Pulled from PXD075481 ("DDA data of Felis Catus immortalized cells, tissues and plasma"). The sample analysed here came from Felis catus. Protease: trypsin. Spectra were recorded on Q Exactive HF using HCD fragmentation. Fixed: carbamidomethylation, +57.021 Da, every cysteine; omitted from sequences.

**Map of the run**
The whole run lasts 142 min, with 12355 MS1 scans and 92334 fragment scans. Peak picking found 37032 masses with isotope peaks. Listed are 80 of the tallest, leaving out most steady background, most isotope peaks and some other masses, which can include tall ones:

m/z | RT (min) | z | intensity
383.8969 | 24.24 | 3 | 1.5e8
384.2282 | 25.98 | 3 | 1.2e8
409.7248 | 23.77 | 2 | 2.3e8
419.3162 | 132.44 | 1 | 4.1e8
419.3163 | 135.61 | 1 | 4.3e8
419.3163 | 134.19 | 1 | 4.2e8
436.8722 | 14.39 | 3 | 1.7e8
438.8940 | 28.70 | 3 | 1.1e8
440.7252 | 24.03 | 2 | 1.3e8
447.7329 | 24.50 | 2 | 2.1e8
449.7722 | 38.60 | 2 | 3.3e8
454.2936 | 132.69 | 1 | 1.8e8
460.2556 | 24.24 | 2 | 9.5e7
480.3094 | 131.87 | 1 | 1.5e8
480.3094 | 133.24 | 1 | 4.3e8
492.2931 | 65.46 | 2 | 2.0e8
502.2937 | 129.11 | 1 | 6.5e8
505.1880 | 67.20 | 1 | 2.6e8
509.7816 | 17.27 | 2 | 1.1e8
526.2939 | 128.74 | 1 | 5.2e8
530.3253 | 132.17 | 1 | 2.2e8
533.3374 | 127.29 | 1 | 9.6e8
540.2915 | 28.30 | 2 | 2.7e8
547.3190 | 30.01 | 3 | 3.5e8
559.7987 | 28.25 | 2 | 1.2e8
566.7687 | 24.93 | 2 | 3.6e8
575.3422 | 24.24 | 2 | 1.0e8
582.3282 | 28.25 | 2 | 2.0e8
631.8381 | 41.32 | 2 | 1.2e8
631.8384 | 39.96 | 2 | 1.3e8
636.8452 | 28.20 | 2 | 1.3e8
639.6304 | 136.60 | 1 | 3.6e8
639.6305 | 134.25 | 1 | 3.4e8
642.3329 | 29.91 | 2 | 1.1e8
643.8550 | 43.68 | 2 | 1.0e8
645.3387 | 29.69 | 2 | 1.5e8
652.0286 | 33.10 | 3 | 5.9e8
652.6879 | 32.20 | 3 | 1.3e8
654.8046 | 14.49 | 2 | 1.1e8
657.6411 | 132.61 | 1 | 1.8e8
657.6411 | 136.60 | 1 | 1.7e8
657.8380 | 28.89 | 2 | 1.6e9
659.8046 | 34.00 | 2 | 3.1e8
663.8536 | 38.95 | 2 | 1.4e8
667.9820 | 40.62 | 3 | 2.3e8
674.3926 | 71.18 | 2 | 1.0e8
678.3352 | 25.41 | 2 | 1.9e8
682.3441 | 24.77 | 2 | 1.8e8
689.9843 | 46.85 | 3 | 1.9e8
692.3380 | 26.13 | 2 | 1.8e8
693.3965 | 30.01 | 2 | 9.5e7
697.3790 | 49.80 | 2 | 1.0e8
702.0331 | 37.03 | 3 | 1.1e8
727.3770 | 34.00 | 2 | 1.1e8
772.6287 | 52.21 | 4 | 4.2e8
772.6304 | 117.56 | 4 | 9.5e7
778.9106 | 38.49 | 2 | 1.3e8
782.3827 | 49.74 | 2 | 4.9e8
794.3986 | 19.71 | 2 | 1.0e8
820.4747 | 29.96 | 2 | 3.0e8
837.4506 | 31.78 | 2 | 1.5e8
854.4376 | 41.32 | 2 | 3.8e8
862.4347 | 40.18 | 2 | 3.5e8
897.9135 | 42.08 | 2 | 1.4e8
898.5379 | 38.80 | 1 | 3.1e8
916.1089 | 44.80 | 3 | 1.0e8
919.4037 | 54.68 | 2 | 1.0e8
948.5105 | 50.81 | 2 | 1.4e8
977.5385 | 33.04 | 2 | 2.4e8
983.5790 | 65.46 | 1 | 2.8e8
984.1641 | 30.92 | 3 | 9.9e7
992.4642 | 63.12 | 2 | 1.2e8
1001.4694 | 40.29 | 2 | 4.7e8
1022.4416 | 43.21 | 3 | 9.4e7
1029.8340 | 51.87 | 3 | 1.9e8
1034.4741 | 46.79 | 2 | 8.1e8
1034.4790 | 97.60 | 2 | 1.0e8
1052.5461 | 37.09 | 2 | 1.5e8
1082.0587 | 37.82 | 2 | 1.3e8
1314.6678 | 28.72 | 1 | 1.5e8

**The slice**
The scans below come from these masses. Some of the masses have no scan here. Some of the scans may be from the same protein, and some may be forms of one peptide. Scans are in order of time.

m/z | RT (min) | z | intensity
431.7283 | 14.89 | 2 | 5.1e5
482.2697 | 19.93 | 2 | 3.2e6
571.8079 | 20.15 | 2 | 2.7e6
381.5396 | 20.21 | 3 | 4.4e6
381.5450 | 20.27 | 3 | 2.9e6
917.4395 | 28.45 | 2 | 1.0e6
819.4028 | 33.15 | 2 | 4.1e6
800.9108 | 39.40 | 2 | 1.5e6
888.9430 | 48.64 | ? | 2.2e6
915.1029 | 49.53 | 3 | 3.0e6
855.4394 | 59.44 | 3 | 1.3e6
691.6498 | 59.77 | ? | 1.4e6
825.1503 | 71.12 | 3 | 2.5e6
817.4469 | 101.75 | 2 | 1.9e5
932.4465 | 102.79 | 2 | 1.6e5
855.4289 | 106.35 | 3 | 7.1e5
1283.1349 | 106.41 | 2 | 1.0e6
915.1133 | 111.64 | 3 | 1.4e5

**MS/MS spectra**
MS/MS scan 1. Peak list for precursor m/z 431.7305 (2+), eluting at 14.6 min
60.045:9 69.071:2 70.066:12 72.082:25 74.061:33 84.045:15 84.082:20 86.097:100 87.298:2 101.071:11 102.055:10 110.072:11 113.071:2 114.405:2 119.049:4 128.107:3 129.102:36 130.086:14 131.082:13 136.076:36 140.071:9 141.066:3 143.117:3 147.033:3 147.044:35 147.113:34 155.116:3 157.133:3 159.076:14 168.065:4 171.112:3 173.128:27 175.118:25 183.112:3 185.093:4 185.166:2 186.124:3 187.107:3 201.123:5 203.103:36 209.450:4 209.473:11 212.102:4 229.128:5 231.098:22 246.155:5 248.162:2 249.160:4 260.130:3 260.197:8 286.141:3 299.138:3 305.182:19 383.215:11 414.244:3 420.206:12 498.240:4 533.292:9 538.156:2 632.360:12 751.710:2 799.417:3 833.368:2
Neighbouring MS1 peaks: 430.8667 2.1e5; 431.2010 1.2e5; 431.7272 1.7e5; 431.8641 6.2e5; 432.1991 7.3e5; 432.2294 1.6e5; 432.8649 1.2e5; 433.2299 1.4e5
Candidate peptides: {"TEVLDGTK": "99%"}
From: Cytochrome b-c1 complex subunit Rieske, mitochondrial (UQCRFS1, A0ABI7W692)
Peak assignments:
72.082  imm V
74.061  a1
84.045  imm E-H2O
84.082  imm K-NH3
86.097  imm L/I
102.055  imm E
129.102  y1-H2O
130.086  y1-NH3
131.082  internal GT-CO
141.066  internal GT-H2O
147.113  y1
159.076  internal GT
203.103  a2
231.098  b2
248.162  y2
286.141  internal LDG
305.182  y3
420.206  y4
533.292  y5
632.360  y6

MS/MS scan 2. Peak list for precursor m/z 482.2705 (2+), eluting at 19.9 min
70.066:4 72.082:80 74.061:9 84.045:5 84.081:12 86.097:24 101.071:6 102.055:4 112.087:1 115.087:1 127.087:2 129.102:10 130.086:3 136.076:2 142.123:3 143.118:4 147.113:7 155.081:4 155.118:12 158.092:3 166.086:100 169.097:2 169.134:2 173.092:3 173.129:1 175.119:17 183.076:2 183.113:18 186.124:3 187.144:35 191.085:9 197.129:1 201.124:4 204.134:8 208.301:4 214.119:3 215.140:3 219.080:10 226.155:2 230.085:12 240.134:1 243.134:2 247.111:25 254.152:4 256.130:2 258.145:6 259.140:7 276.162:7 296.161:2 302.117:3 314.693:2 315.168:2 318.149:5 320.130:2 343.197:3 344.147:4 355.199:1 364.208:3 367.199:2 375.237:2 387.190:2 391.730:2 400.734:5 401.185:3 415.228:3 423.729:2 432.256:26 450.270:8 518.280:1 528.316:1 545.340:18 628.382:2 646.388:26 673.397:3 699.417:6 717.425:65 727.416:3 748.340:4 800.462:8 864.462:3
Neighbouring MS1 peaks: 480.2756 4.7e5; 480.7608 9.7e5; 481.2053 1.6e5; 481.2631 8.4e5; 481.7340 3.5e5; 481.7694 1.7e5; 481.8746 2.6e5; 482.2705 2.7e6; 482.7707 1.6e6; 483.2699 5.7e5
Candidate peptides: {"VM(ox)ATIGVTR": "99%"}
From: PPM-type phosphatase domain-containing protein (PPM1H, A0ABI7XNA8)
Peak assignments:
72.082  imm V
74.061  imm T
86.097  imm L/I
112.087  imm R-NH3
155.081  internal AT-H2O
158.092  y1-NH3
173.092  internal AT
173.129  internal VT-CO
175.119  y1
183.113  b2-CH4SO
187.144  internal TI-CO
191.085  internal M(ox)A-CO
197.129  internal TI-H2O
201.124  internal VT
215.140  internal TI
219.080  internal M(ox)A
240.134  internal GVT-H2O
247.111  b2
254.152  b3-CH4SO
258.145  internal GVT
259.140  y2-NH3
302.117  internal M(ox)AT-H2O
314.693  y6-H2O++
318.149  b3
320.130  internal M(ox)AT
343.197  internal ATIG
355.199  b4-CH4SO
375.237  y3
401.185  b4-H2O
415.228  y4-NH3
423.729  y8-H2O++
432.256  y4
450.270  precursor-CH4SO++
528.316  y5-NH3
545.340  y5
628.382  y6-H2O
646.388  y6
699.417  y7-H2O
717.425  y7
800.462  y8-CH4SO
864.462  y8

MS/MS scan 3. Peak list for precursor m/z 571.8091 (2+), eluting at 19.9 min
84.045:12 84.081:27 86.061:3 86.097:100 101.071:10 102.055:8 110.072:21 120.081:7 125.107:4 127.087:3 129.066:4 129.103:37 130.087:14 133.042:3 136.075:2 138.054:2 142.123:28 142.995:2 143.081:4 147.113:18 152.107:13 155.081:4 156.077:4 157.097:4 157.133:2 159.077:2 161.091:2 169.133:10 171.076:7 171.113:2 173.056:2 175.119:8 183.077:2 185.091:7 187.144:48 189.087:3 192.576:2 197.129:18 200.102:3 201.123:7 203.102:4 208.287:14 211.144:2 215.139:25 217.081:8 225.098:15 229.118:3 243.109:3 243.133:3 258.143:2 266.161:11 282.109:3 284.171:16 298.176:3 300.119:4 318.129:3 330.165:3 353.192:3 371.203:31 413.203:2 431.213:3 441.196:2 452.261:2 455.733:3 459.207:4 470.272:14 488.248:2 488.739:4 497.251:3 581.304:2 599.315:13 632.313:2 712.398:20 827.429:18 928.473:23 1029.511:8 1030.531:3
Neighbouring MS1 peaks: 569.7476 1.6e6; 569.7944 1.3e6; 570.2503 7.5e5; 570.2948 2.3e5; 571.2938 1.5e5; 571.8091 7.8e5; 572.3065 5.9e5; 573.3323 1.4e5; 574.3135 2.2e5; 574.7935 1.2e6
Candidate peptides: {"LTTDLEVSHK": "99%"}
From: Reticulon (RTN4, A0ABI7VS56)
Peak assignments:
84.045  imm E-H2O
84.081  imm K-NH3
86.097  imm L/I
102.055  imm E
110.072  imm H
129.103  y1-H2O
130.087  y1-NH3
147.113  y1
185.091  internal TT-H2O
187.144  a2
189.087  internal TD-CO
197.129  b2-H2O
201.123  internal DL-CO
203.102  internal TT
215.139  b2
217.081  internal TD
225.098  internal SH
229.118  internal DL
243.133  internal LE
266.161  y2-H2O
284.171  y2
298.176  b3-H2O
300.119  internal TTD-H2O
318.129  internal TTD
330.165  internal TDL
353.192  y3-H2O
371.203  y3
413.203  b4-H2O
431.213  b4
452.261  y4-H2O
455.733  y8-H2O++
459.207  internal TDLE
470.272  y4
581.304  y5-H2O
599.315  y5
712.398  y6
827.429  y7
928.473  y8
1029.511  y9

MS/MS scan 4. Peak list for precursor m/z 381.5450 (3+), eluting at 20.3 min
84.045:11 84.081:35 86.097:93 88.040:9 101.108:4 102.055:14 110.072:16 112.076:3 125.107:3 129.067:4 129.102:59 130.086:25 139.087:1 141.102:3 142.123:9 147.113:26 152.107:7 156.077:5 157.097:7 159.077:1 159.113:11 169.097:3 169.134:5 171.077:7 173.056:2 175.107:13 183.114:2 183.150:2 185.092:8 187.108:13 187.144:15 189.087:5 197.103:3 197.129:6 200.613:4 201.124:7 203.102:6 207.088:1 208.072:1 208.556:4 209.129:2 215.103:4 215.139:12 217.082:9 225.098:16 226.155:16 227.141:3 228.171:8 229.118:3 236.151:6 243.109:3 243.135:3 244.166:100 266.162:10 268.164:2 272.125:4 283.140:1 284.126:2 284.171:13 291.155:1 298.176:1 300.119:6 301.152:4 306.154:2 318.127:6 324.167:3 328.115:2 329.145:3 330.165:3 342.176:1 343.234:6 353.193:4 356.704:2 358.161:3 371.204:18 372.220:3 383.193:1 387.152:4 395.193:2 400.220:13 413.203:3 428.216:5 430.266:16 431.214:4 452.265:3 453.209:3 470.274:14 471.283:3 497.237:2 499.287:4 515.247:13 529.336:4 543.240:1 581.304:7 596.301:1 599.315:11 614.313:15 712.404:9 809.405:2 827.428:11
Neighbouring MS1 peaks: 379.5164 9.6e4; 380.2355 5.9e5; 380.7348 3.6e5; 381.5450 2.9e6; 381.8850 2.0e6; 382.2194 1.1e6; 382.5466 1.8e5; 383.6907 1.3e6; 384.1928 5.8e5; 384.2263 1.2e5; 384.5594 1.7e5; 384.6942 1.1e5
The same neutral mass as scan 3, at another charge and at about the same time. Shared peaks include scan 3's b4, y1, y2, y3, y4, y5, y6 and y7.
Candidate peptides: {"LTTDLEVSHK": "99%"}
From: Reticulon (RTN4, A0ABI7VS56)
Peak assignments:
84.045  imm E-H2O
84.081  imm K-NH3
86.097  imm L/I
88.040  imm D
101.108  imm K
102.055  imm E
110.072  imm H
129.102  y1-H2O
130.086  y1-NH3
147.113  y1
187.144  a2
197.129  b2-H2O
215.139  b2
266.162  y2-H2O
284.171  y2
291.155  y5-H2O++
298.176  b3-H2O
306.154  internal VSH-H2O
324.167  internal VSH
330.165  internal TDL
353.193  y3-H2O
356.704  y6++
358.161  internal DLE
371.204  y3
413.203  b4-H2O
431.214  b4
452.265  y4-H2O
453.209  internal EVSH
470.274  y4
581.304  y5-H2O
599.315  y5
712.404  y6
827.428  y7
Probably co-isolated: VKGDVDVSVPK, charge 3, m/z 381.55; its peaks: b2 228.171, y2 244.166, y3 343.234, b4 400.220, y4 430.266, b5 499.287, y5 529.336, b6 614.313

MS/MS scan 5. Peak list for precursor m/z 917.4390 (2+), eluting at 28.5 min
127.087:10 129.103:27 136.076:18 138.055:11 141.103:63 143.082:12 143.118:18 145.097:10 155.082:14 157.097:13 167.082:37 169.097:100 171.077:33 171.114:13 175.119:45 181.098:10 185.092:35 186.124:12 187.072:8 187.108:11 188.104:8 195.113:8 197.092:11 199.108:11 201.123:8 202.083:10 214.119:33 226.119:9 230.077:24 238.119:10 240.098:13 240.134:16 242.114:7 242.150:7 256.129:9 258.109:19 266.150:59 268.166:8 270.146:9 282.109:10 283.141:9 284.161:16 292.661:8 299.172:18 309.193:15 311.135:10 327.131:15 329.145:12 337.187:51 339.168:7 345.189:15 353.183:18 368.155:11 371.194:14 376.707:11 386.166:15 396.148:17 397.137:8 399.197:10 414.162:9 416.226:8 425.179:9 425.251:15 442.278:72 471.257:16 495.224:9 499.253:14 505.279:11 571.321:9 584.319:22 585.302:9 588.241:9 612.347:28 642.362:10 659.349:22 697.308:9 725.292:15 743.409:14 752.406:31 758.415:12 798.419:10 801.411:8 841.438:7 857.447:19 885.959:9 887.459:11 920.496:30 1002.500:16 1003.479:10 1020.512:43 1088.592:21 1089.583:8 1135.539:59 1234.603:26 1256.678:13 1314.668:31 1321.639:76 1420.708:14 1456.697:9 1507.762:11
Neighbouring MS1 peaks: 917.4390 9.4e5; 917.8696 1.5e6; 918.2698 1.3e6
Candidate peptides: {"NDPSVSVDYNTAEPAVR": "99%"}
From: Tensin 2 (TNS2, A0ABI8AMF4)
Peak assignments:
136.076  imm Y
175.119  y1
202.083  a2
230.077  b2
266.150  internal PSV-H2O
268.166  internal PAV
284.161  internal PSV
327.131  b3
371.194  internal PSVS
386.166  a4
396.148  b4-H2O
397.137  b4-NH3
414.162  b4
425.251  y4-NH3
442.278  y4
495.224  b5-H2O
571.321  y5
642.362  y6
743.409  y7
857.447  y8
1002.500  y9-H2O
1003.479  y9-NH3
1020.512  y9
1135.539  y10
1234.603  y11
1321.639  y12
1420.708  y13

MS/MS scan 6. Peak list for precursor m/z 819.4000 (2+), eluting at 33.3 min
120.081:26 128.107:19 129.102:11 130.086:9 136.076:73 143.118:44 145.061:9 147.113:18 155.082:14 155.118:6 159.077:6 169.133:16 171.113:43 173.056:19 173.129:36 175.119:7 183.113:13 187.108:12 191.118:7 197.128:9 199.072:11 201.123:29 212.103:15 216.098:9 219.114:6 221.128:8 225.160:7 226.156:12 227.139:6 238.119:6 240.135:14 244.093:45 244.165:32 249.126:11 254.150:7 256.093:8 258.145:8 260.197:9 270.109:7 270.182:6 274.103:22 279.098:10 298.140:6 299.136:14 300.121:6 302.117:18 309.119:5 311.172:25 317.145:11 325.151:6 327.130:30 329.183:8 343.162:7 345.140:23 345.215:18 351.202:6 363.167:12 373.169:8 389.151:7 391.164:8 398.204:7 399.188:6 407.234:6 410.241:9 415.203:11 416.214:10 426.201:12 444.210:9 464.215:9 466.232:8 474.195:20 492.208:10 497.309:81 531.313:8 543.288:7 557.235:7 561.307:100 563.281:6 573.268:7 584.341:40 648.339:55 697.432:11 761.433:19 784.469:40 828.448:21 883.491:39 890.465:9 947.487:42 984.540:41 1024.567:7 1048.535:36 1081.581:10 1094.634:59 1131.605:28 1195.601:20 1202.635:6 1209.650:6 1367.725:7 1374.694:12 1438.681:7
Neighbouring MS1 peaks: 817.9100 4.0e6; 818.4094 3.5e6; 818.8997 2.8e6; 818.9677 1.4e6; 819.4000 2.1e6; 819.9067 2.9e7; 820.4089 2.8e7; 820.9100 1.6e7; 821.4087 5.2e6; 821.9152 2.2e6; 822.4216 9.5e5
Candidate peptides: {"VTNGAFTGEISPGM(ox)IK": "90%"}
From: Triosephosphate isomerase (USP5, A0ABI7XRR2)
Peak assignments:
120.081  imm F
129.102  y1-H2O
130.086  y1-NH3
147.113  y1
173.129  a2
183.113  b2-H2O
201.123  b2
260.197  y2
298.140  b3-NH3
302.117  internal PGM(ox)
389.151  internal SPGM(ox)
407.234  y3
415.203  internal PGM(ox)I
426.201  b5-NH3
497.309  y5-CH4SO
561.307  y5
573.268  b6-NH3
584.341  y6-CH4SO
648.339  y6
883.491  y9-CH4SO
890.465  y8
947.487  y9
984.540  y10-CH4SO
1048.535  y10
1131.605  y11-CH4SO
1195.601  y11
1202.635  y12-CH4SO

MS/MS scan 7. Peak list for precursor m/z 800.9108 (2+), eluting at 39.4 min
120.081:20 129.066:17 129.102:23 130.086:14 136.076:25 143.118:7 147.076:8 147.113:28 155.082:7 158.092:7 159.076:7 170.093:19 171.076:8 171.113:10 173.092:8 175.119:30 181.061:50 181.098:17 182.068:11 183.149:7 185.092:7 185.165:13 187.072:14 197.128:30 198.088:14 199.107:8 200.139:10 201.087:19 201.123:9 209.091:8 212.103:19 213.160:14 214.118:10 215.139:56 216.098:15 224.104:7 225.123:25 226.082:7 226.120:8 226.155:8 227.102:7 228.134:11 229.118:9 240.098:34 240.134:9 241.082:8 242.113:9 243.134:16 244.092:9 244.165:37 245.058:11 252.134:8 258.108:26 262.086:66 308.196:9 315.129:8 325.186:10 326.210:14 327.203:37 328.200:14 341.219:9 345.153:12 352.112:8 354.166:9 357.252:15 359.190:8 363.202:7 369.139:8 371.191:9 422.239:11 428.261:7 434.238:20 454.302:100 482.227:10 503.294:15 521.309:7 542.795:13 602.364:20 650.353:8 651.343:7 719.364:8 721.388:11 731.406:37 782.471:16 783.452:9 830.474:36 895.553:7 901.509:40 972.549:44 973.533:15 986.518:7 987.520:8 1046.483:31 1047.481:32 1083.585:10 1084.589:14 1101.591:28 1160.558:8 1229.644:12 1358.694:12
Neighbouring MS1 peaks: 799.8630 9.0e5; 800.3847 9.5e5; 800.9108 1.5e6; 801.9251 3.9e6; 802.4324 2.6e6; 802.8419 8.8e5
Candidate peptides: {"EIEQEAAVEVSQLR": "99%"}
From: Cytochrome b-c1 complex subunit Rieske, mitochondrial (UQCRFS1, A0ABI7W692)
Peak assignments:
158.092  y1-NH3
175.119  y1
215.139  a2
225.123  b2-H2O
243.134  b2
354.166  b3-H2O
371.191  internal IEQ
482.227  b4-H2O
503.294  y4
602.364  y5
731.406  y6
830.474  y7
901.509  y8
972.549  y9
1083.585  y10-H2O
1084.589  y10-H2O isotope
1101.591  y10
1229.644  y11
1358.694  y12

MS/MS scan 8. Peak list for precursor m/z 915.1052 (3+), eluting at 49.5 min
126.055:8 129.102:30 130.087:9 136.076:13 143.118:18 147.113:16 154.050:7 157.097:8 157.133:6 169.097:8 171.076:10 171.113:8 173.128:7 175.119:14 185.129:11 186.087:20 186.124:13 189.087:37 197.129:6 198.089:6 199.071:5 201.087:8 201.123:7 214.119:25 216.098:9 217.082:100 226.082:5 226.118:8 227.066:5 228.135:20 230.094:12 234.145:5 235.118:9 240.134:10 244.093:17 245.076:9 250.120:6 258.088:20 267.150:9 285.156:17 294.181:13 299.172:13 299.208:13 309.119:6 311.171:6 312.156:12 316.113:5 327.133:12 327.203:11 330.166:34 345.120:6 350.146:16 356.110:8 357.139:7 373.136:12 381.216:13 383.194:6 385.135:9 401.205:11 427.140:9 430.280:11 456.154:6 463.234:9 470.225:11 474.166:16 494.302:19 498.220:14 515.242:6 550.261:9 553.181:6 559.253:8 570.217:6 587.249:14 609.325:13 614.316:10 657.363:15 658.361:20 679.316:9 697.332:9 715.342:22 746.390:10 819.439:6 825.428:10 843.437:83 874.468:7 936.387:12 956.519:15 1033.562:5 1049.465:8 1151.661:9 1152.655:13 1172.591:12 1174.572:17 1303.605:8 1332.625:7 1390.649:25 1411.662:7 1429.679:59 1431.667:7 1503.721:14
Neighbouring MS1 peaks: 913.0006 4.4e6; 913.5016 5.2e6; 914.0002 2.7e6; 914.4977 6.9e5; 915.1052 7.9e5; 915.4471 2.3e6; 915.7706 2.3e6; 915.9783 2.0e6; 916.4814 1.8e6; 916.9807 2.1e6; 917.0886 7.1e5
Candidate peptides: {"SEIANVQDEAGSLPCSELPHDLSFK": "99%"}
From: Reticulon (RTN4, A0ABI7VS56)
Peak assignments:
129.102  y1-H2O
130.087  y1-NH3
147.113  y1
157.133  internal IA-CO
173.128  internal SL-CO
185.129  internal IA
186.087  internal AN
189.087  a2
198.089  internal AGS-H2O
199.071  b2-H2O
201.087  internal EA
201.123  internal SL
216.098  internal AGS
217.082  b2
227.066  internal DE-H2O
228.135  internal VQ
235.118  internal PH
244.093  internal QD
245.076  internal DE
285.156  internal ANV
294.181  y2
299.172  internal IAN
312.156  b3-H2O
316.113  internal DEA
330.166  b3
345.120  internal PCS
350.146  internal PHD
373.136  internal QDE
381.216  y3
383.194  b4-H2O
401.205  b4
463.234  internal LPHD
474.166  internal PCSE
494.302  y4
498.220  b5-NH3
515.242  b5
550.261  internal PHDLS
587.249  internal PCSEL
609.325  y5
614.316  b6
697.332  internal PHDLSF
715.342  y12++
746.390  y6
825.428  y7-H2O
843.437  y7
956.519  y8
1172.591  y10
1332.625  y11
1411.662  b14
1429.679  y12
Probably co-isolated: GVGIISEGNETVEDIAAR, charge 2, m/z 915.47; its peaks: b2 157.097, y1 175.119, b3 214.119, b4 327.203, y4 430.280, y8 874.468, y11 1174.572, y12 1303.605, y13 1390.649, y14 1503.721

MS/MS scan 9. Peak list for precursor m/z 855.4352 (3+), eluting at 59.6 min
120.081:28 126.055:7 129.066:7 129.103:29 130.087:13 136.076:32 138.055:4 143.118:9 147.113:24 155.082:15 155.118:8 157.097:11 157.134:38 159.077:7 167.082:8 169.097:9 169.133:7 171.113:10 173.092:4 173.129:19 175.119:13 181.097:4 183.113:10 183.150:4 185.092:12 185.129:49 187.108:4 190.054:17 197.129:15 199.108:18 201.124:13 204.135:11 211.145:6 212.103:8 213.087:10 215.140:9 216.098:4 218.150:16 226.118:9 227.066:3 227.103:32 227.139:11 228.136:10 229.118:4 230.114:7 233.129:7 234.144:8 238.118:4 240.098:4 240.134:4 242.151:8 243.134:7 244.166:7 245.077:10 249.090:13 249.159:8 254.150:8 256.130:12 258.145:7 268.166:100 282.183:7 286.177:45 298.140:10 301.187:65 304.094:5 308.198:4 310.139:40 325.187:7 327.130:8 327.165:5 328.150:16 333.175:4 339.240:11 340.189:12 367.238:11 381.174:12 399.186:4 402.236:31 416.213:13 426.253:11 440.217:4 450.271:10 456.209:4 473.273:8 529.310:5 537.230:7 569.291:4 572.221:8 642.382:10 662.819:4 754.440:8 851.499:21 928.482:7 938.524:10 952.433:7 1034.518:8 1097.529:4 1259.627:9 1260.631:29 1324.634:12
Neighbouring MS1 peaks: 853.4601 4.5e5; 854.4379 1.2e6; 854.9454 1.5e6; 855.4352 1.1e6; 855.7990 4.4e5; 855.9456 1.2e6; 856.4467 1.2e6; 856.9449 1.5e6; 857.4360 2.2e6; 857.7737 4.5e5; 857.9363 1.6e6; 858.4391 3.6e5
Candidate peptides: {"VASSVEQLNIIEDEVSPPLAAPASK": "90%"}
From: DDHD domain-containing protein (PITPNM2, A0ABI7YIF5)
Peak assignments:
129.103  y1-H2O
130.087  y1-NH3
143.118  a2
147.113  y1
171.113  b2
228.136  y5-H2O++
234.144  y2
240.134  b3-H2O
258.145  b3
327.165  b4-H2O
402.236  y4
426.253  y9++
473.273  y5
754.440  y8
851.499  y9
928.482  b9
938.524  y10

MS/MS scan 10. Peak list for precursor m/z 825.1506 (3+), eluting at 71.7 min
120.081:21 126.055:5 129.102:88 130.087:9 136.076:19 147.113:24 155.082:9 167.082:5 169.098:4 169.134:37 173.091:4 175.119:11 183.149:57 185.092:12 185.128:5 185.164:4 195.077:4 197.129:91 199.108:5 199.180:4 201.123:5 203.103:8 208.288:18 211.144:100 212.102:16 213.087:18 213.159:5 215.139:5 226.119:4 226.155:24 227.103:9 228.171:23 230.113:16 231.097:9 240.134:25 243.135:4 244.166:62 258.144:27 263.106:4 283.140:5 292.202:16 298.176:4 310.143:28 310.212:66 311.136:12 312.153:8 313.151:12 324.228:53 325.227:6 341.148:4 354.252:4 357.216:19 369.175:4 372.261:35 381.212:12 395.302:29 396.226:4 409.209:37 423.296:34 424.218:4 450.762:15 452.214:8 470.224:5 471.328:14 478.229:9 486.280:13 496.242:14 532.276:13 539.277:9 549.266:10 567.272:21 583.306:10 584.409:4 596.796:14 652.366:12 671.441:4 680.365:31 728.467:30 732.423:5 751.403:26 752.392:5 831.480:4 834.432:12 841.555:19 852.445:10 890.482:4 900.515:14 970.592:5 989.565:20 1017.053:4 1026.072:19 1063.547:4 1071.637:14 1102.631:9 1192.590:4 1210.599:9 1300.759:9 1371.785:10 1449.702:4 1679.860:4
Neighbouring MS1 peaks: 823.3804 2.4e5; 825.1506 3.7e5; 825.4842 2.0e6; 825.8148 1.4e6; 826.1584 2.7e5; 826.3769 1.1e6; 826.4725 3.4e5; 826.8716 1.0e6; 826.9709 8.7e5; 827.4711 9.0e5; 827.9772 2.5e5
Candidate peptides: {"VPLLPPDVSALATQTEIGSIVKPK": "99%"}
From: Reticulon (RTN4, A0ABI7VS56)
Peak assignments:
129.102  y1-H2O
130.087  y1-NH3
147.113  y1
169.134  a2
197.129  b2
226.155  y2-H2O
240.134  internal VSA-H2O
244.166  y2
258.144  internal VSA
292.202  b3-H2O
310.212  b3
312.153  internal PDV
324.228  internal PLL
354.252  y3-H2O
357.216  internal ALAT
372.261  y3
395.302  a4
409.209  internal PPDV
423.296  b4
470.224  internal PDVSA
471.328  y4
496.242  internal PPDVS
583.306  internal PDVSAL
584.409  y5
671.441  y6
728.467  y7
732.423  b7
841.555  y8
900.515  b9-H2O
970.592  y9
989.565  b10
1026.072  y20++
1071.637  y10
1300.759  y12
1371.785  y13

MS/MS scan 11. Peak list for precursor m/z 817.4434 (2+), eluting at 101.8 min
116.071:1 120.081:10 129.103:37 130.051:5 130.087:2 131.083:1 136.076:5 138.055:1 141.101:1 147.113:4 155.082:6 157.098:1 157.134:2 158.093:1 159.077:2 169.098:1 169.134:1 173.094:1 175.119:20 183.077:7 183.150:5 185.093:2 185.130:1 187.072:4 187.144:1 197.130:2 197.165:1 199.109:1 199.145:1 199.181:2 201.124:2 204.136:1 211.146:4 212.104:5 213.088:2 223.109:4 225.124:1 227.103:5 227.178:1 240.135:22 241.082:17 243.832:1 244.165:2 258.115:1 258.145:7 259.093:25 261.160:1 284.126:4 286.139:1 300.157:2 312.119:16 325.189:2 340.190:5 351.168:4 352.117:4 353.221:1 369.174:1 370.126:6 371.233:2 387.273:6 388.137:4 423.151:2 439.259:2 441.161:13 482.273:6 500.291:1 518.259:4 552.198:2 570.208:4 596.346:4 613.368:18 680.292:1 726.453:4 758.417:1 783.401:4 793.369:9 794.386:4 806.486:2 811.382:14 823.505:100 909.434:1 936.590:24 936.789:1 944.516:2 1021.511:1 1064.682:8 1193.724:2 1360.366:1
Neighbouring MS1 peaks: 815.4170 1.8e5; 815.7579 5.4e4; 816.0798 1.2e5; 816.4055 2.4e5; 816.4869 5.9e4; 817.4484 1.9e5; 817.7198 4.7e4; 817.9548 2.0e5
Candidate peptides: {"(pyro)-QAEEEKLPLPELVR": "99%"}
From: Triosephosphate isomerase (USP5, A0ABI7XRR2)
Peak assignments:
155.082  a2
158.093  y1-NH3
175.119  y1
183.077  b2
183.150  internal LP-CO
199.109  internal PE-CO
211.146  internal LP
227.103  internal PE
240.135  internal EK-H2O
241.082  internal EE-H2O
258.145  internal EK
259.093  internal EE
284.126  a3
312.119  b3
370.126  internal EEE-H2O
387.273  y3
388.137  internal EEE
423.151  b4-H2O
439.259  internal PELV
441.161  b4
552.198  b5-H2O
570.208  b5
596.346  y5-NH3
613.368  y5
680.292  b6-H2O
726.453  y6
793.369  b7-H2O
806.486  y7-NH3
811.382  b7
823.505  y7
936.590  y8
1021.511  b9
1064.682  y9
1193.724  y10

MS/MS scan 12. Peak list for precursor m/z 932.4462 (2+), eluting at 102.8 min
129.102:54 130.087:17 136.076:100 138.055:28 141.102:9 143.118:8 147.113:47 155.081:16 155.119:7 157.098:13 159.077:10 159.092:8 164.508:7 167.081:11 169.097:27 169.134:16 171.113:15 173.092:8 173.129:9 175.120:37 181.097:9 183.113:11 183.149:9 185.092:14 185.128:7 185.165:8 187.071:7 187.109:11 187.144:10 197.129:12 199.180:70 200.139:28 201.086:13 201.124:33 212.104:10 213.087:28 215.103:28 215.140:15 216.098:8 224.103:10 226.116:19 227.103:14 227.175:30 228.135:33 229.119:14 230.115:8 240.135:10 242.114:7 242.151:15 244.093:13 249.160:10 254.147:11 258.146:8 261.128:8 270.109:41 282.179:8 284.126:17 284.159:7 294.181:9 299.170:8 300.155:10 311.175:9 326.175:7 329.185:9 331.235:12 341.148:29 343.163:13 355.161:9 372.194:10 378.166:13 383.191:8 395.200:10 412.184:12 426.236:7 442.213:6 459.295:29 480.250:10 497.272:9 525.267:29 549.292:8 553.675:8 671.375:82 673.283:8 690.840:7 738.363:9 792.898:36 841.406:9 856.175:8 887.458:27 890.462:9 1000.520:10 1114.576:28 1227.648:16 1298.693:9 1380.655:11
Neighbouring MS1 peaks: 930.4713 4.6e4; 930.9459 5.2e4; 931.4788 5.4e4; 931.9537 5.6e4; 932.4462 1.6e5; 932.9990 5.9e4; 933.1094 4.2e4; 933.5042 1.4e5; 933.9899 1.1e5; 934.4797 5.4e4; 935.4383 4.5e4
Candidate peptides: not identified

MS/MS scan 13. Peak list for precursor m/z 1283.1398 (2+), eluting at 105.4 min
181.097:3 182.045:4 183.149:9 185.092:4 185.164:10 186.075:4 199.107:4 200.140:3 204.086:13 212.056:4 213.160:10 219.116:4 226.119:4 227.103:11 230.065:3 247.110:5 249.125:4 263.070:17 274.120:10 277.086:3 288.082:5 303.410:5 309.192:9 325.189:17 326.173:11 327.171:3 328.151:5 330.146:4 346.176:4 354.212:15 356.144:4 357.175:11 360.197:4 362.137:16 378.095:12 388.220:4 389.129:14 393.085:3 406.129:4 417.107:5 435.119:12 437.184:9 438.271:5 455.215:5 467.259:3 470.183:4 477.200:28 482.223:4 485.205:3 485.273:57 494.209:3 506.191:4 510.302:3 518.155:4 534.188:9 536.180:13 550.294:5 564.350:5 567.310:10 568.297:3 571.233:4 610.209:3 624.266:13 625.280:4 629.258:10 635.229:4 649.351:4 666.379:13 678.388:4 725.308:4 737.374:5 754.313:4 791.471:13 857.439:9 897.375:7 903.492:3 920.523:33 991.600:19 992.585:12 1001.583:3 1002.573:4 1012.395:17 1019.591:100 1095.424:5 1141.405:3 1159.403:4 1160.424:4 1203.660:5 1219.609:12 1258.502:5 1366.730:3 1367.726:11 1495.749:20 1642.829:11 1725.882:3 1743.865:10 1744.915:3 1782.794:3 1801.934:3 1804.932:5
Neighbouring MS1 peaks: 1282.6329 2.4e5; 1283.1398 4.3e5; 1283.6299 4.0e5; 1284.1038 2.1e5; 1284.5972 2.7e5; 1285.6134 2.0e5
Candidate peptides: {"KGPAPLNLEVPSYEFTGDDM(ox)VIVG selected as M+1": "90%"}
From: Cytochrome b-c1 complex subunit Rieske, mitochondrial (UQCRFS1, A0ABI7W692)
Peak assignments:
226.119  internal GPA
288.082  internal GDD
354.212  b4
357.175  internal NLE
362.137  internal DM(ox)V
378.095  internal DDM(ox)
389.129  internal TGDD
435.119  internal GDDM(ox)
438.271  internal PLNL
564.350  b6
567.310  internal PLNLE
624.266  internal PSYEF
666.379  internal PLNLEV
678.388  b7
725.308  internal PSYEFT
791.471  b8
903.492  b9-NH3
920.523  b9
1001.583  b10-H2O
1002.573  b10-NH3
1019.591  b10
1203.660  b12
1366.730  b13
1367.726  b13 isotope
1495.749  b14
1642.829  b15
1725.882  b16-H2O
1743.865  b16

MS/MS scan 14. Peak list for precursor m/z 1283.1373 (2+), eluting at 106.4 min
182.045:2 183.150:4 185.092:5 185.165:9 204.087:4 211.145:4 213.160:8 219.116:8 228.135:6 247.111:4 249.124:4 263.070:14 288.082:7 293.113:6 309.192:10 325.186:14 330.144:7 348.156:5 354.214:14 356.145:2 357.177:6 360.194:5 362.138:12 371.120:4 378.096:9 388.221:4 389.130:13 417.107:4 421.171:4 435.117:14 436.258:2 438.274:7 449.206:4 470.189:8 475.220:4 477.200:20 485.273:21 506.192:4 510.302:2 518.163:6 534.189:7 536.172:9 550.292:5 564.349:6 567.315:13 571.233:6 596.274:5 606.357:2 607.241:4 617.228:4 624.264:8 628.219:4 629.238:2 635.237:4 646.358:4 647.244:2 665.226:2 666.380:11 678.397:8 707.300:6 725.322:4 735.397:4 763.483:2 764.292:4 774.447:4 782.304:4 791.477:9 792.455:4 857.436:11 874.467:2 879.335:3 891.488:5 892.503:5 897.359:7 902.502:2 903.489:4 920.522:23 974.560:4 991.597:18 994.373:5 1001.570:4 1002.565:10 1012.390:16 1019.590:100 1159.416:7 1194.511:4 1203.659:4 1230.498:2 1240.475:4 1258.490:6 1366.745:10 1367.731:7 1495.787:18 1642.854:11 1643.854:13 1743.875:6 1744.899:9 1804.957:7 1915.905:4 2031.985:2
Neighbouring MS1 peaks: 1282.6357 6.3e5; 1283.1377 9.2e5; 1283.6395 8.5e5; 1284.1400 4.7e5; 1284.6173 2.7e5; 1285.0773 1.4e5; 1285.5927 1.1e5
Candidate peptides: {"KGPAPLNLEVPSYEFTGDDM(ox)VIVG selected as M+1": "90%"}
From: Cytochrome b-c1 complex subunit Rieske, mitochondrial (UQCRFS1, A0ABI7W692)
Peak assignments:
288.082  internal GDD
325.186  internal PLN
330.144  internal PSY-H2O
348.156  internal PSY
354.214  b4
357.177  internal NLE
360.194  internal M(ox)VI
362.138  internal DM(ox)V
378.096  internal DDM(ox)
389.130  internal TGDD
421.171  internal FTGD
435.117  internal GDDM(ox)
438.274  internal PLNL
475.220  internal DM(ox)VI
477.200  internal PSYE
564.349  b6
567.315  internal PLNLE
606.357  internal PAPLNL
624.264  internal PSYEF
666.380  internal PLNLEV
678.397  b7
763.483  a8
774.447  b8-NH3
791.477  b8
902.502  b9-H2O
903.489  b9-NH3
920.522  b9
991.597  a10
1001.570  b10-H2O
1002.565  b10-NH3
1019.590  b10
1203.659  b12
1366.745  b13
1495.787  b14
1642.854  b15
1643.854  b15 isotope
1743.875  b16

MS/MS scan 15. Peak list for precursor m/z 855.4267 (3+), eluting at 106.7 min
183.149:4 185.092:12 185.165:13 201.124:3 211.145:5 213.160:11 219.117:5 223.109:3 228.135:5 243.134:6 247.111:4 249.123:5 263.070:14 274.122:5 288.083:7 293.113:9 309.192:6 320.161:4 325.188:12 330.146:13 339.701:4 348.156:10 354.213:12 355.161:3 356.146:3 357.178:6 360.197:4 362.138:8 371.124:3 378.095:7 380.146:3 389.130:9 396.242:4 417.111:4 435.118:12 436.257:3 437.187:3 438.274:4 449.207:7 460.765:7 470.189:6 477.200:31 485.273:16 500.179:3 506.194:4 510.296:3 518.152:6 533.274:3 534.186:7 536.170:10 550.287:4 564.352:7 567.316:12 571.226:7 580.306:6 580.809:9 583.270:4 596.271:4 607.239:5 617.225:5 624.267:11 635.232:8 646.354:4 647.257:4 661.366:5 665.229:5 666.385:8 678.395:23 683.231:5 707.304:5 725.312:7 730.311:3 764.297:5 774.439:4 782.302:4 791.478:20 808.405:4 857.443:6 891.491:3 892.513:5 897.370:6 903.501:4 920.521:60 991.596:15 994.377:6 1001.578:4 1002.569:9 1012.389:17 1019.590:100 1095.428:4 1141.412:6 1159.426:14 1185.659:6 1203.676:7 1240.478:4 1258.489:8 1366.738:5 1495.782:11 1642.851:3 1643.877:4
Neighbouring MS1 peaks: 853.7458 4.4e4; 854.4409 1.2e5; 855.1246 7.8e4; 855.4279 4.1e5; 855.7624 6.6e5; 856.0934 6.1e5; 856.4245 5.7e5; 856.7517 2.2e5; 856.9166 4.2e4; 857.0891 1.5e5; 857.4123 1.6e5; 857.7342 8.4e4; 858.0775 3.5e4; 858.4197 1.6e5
Candidate peptides: {"KGPAPLNLEVPSYEFTGDDM(ox)VIVG": "90%"}
From: Cytochrome b-c1 complex subunit Rieske, mitochondrial (UQCRFS1, A0ABI7W692)
Peak assignments:
288.083  internal GDD
325.188  internal PLN
330.146  internal PSY-H2O
339.701  b7++
348.156  internal PSY
354.213  b4
357.178  internal NLE
360.197  internal M(ox)VI
362.138  internal DM(ox)V
378.095  internal DDM(ox)
380.146  internal SYE
389.130  internal TGDD
396.242  b8++
435.118  internal GDDM(ox)
438.274  internal PLNL
460.765  b9++
477.200  internal PSYE
510.296  b10++
564.352  b6
567.316  internal PLNLE
624.267  internal PSYEF
661.366  b7-NH3
666.385  internal PLNLEV
678.395  b7
725.312  internal PSYEFT
791.478  b8
903.501  b9-NH3
920.521  b9
991.596  a10
1001.578  b10-H2O
1002.569  b10-NH3
1019.590  b10
1185.659  b12-H2O
1203.676  b12
1366.738  b13
1495.782  b14
1642.851  b15

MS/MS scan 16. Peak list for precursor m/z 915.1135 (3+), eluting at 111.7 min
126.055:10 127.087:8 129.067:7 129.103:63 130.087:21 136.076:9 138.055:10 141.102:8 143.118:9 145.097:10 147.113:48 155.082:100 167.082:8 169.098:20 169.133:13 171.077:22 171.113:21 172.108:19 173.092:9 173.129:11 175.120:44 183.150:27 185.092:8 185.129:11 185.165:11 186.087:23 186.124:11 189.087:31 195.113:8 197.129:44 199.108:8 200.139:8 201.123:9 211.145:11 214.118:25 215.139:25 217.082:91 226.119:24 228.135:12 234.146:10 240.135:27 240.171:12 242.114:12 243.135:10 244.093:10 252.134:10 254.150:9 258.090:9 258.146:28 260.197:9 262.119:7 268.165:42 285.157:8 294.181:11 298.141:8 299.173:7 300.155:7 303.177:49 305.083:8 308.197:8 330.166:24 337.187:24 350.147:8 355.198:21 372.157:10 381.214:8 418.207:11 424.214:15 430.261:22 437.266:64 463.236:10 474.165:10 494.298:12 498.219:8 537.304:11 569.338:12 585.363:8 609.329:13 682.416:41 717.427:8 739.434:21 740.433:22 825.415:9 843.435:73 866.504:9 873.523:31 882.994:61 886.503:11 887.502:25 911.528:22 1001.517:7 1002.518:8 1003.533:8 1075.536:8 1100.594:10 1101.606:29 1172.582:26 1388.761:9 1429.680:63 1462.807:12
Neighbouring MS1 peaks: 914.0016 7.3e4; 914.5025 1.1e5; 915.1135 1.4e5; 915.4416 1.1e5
The same precursor as scan 8, but 62 min later. Recurring here: that scan's b3, y1, y2, y3, y4, y5, y7 and y12.
Candidate peptides: {"SEIANVQDEAGSLPCSELPHDLSFK": "90%"}
From: Reticulon (RTN4, A0ABI7VS56)
Peak assignments:
129.103  y1-H2O
130.087  y1-NH3
147.113  y1
189.087  a2
217.082  b2
240.135  internal GSL-H2O
258.146  internal GSL
285.157  internal ANV
294.181  y2
299.173  internal IAN
330.166  b3
350.147  internal PHD
355.198  internal GSLP
381.214  y3
474.165  internal PCSE
494.298  y4
498.219  b5-NH3
609.329  y5
843.435  y7
1429.680  y12
Probably co-isolated: TAPGLSSIVDFGPPLVEK, charge 2, m/z 914.00; its peaks: b2 173.092, y5 585.363, y6 682.416, y7 739.434, y8 886.503, y10 1100.594

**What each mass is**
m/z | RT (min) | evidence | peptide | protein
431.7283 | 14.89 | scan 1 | TEVLDGTK | UQCRFS1
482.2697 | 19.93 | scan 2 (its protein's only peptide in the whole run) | VM(ox)ATIGVTR | PPM1H (rests on one peptide)
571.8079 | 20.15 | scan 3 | LTTDLEVSHK | RTN4
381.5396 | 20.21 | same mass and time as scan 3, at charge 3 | LTTDLEVSHK | RTN4
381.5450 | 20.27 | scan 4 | LTTDLEVSHK | RTN4
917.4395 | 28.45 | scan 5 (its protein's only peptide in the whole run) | NDPSVSVDYNTAEPAVR | TNS2 (rests on one peptide)
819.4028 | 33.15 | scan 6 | VTNGAFTGEISPGM(ox)IK | USP5
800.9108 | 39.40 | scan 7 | EIEQEAAVEVSQLR | UQCRFS1
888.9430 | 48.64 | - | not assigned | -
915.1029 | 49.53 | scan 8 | SEIANVQDEAGSLPCSELPHDLSFK | RTN4
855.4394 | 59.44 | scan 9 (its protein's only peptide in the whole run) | VASSVEQLNIIEDEVSPPLAAPASK | PITPNM2 (rests on one peptide)
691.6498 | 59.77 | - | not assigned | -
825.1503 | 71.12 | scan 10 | VPLLPPDVSALATQTEIGSIVKPK | RTN4
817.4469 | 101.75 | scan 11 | (pyro)-QAEEEKLPLPELVR | USP5
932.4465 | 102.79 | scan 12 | not assigned | -
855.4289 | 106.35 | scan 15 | KGPAPLNLEVPSYEFTGDDM(ox)VIVG | UQCRFS1
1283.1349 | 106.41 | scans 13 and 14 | KGPAPLNLEVPSYEFTGDDM(ox)VIVG selected as M+1 | UQCRFS1
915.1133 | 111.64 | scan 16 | SEIANVQDEAGSLPCSELPHDLSFK | RTN4

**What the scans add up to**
- Scans 1, 7, 13, 14 and 15: 3 peptides of Cytochrome b-c1 complex subunit Rieske, mitochondrial (UQCRFS1, A0ABI7W692). These scans cover residues 94-101, 183-196 and 251-274 of its 274 residues.
- Scans 3, 4, 8, 10 and 16: 3 peptides of Reticulon (RTN4, A0ABI7VS56). These scans cover residues 886-920 and 946-969 of its 1190 residues.
- Scans 6 and 11: 2 peptides of Triosephosphate isomerase (USP5, A0ABI7XRR2). These scans cover residues 544-557 and 911-926 of its 1090 residues.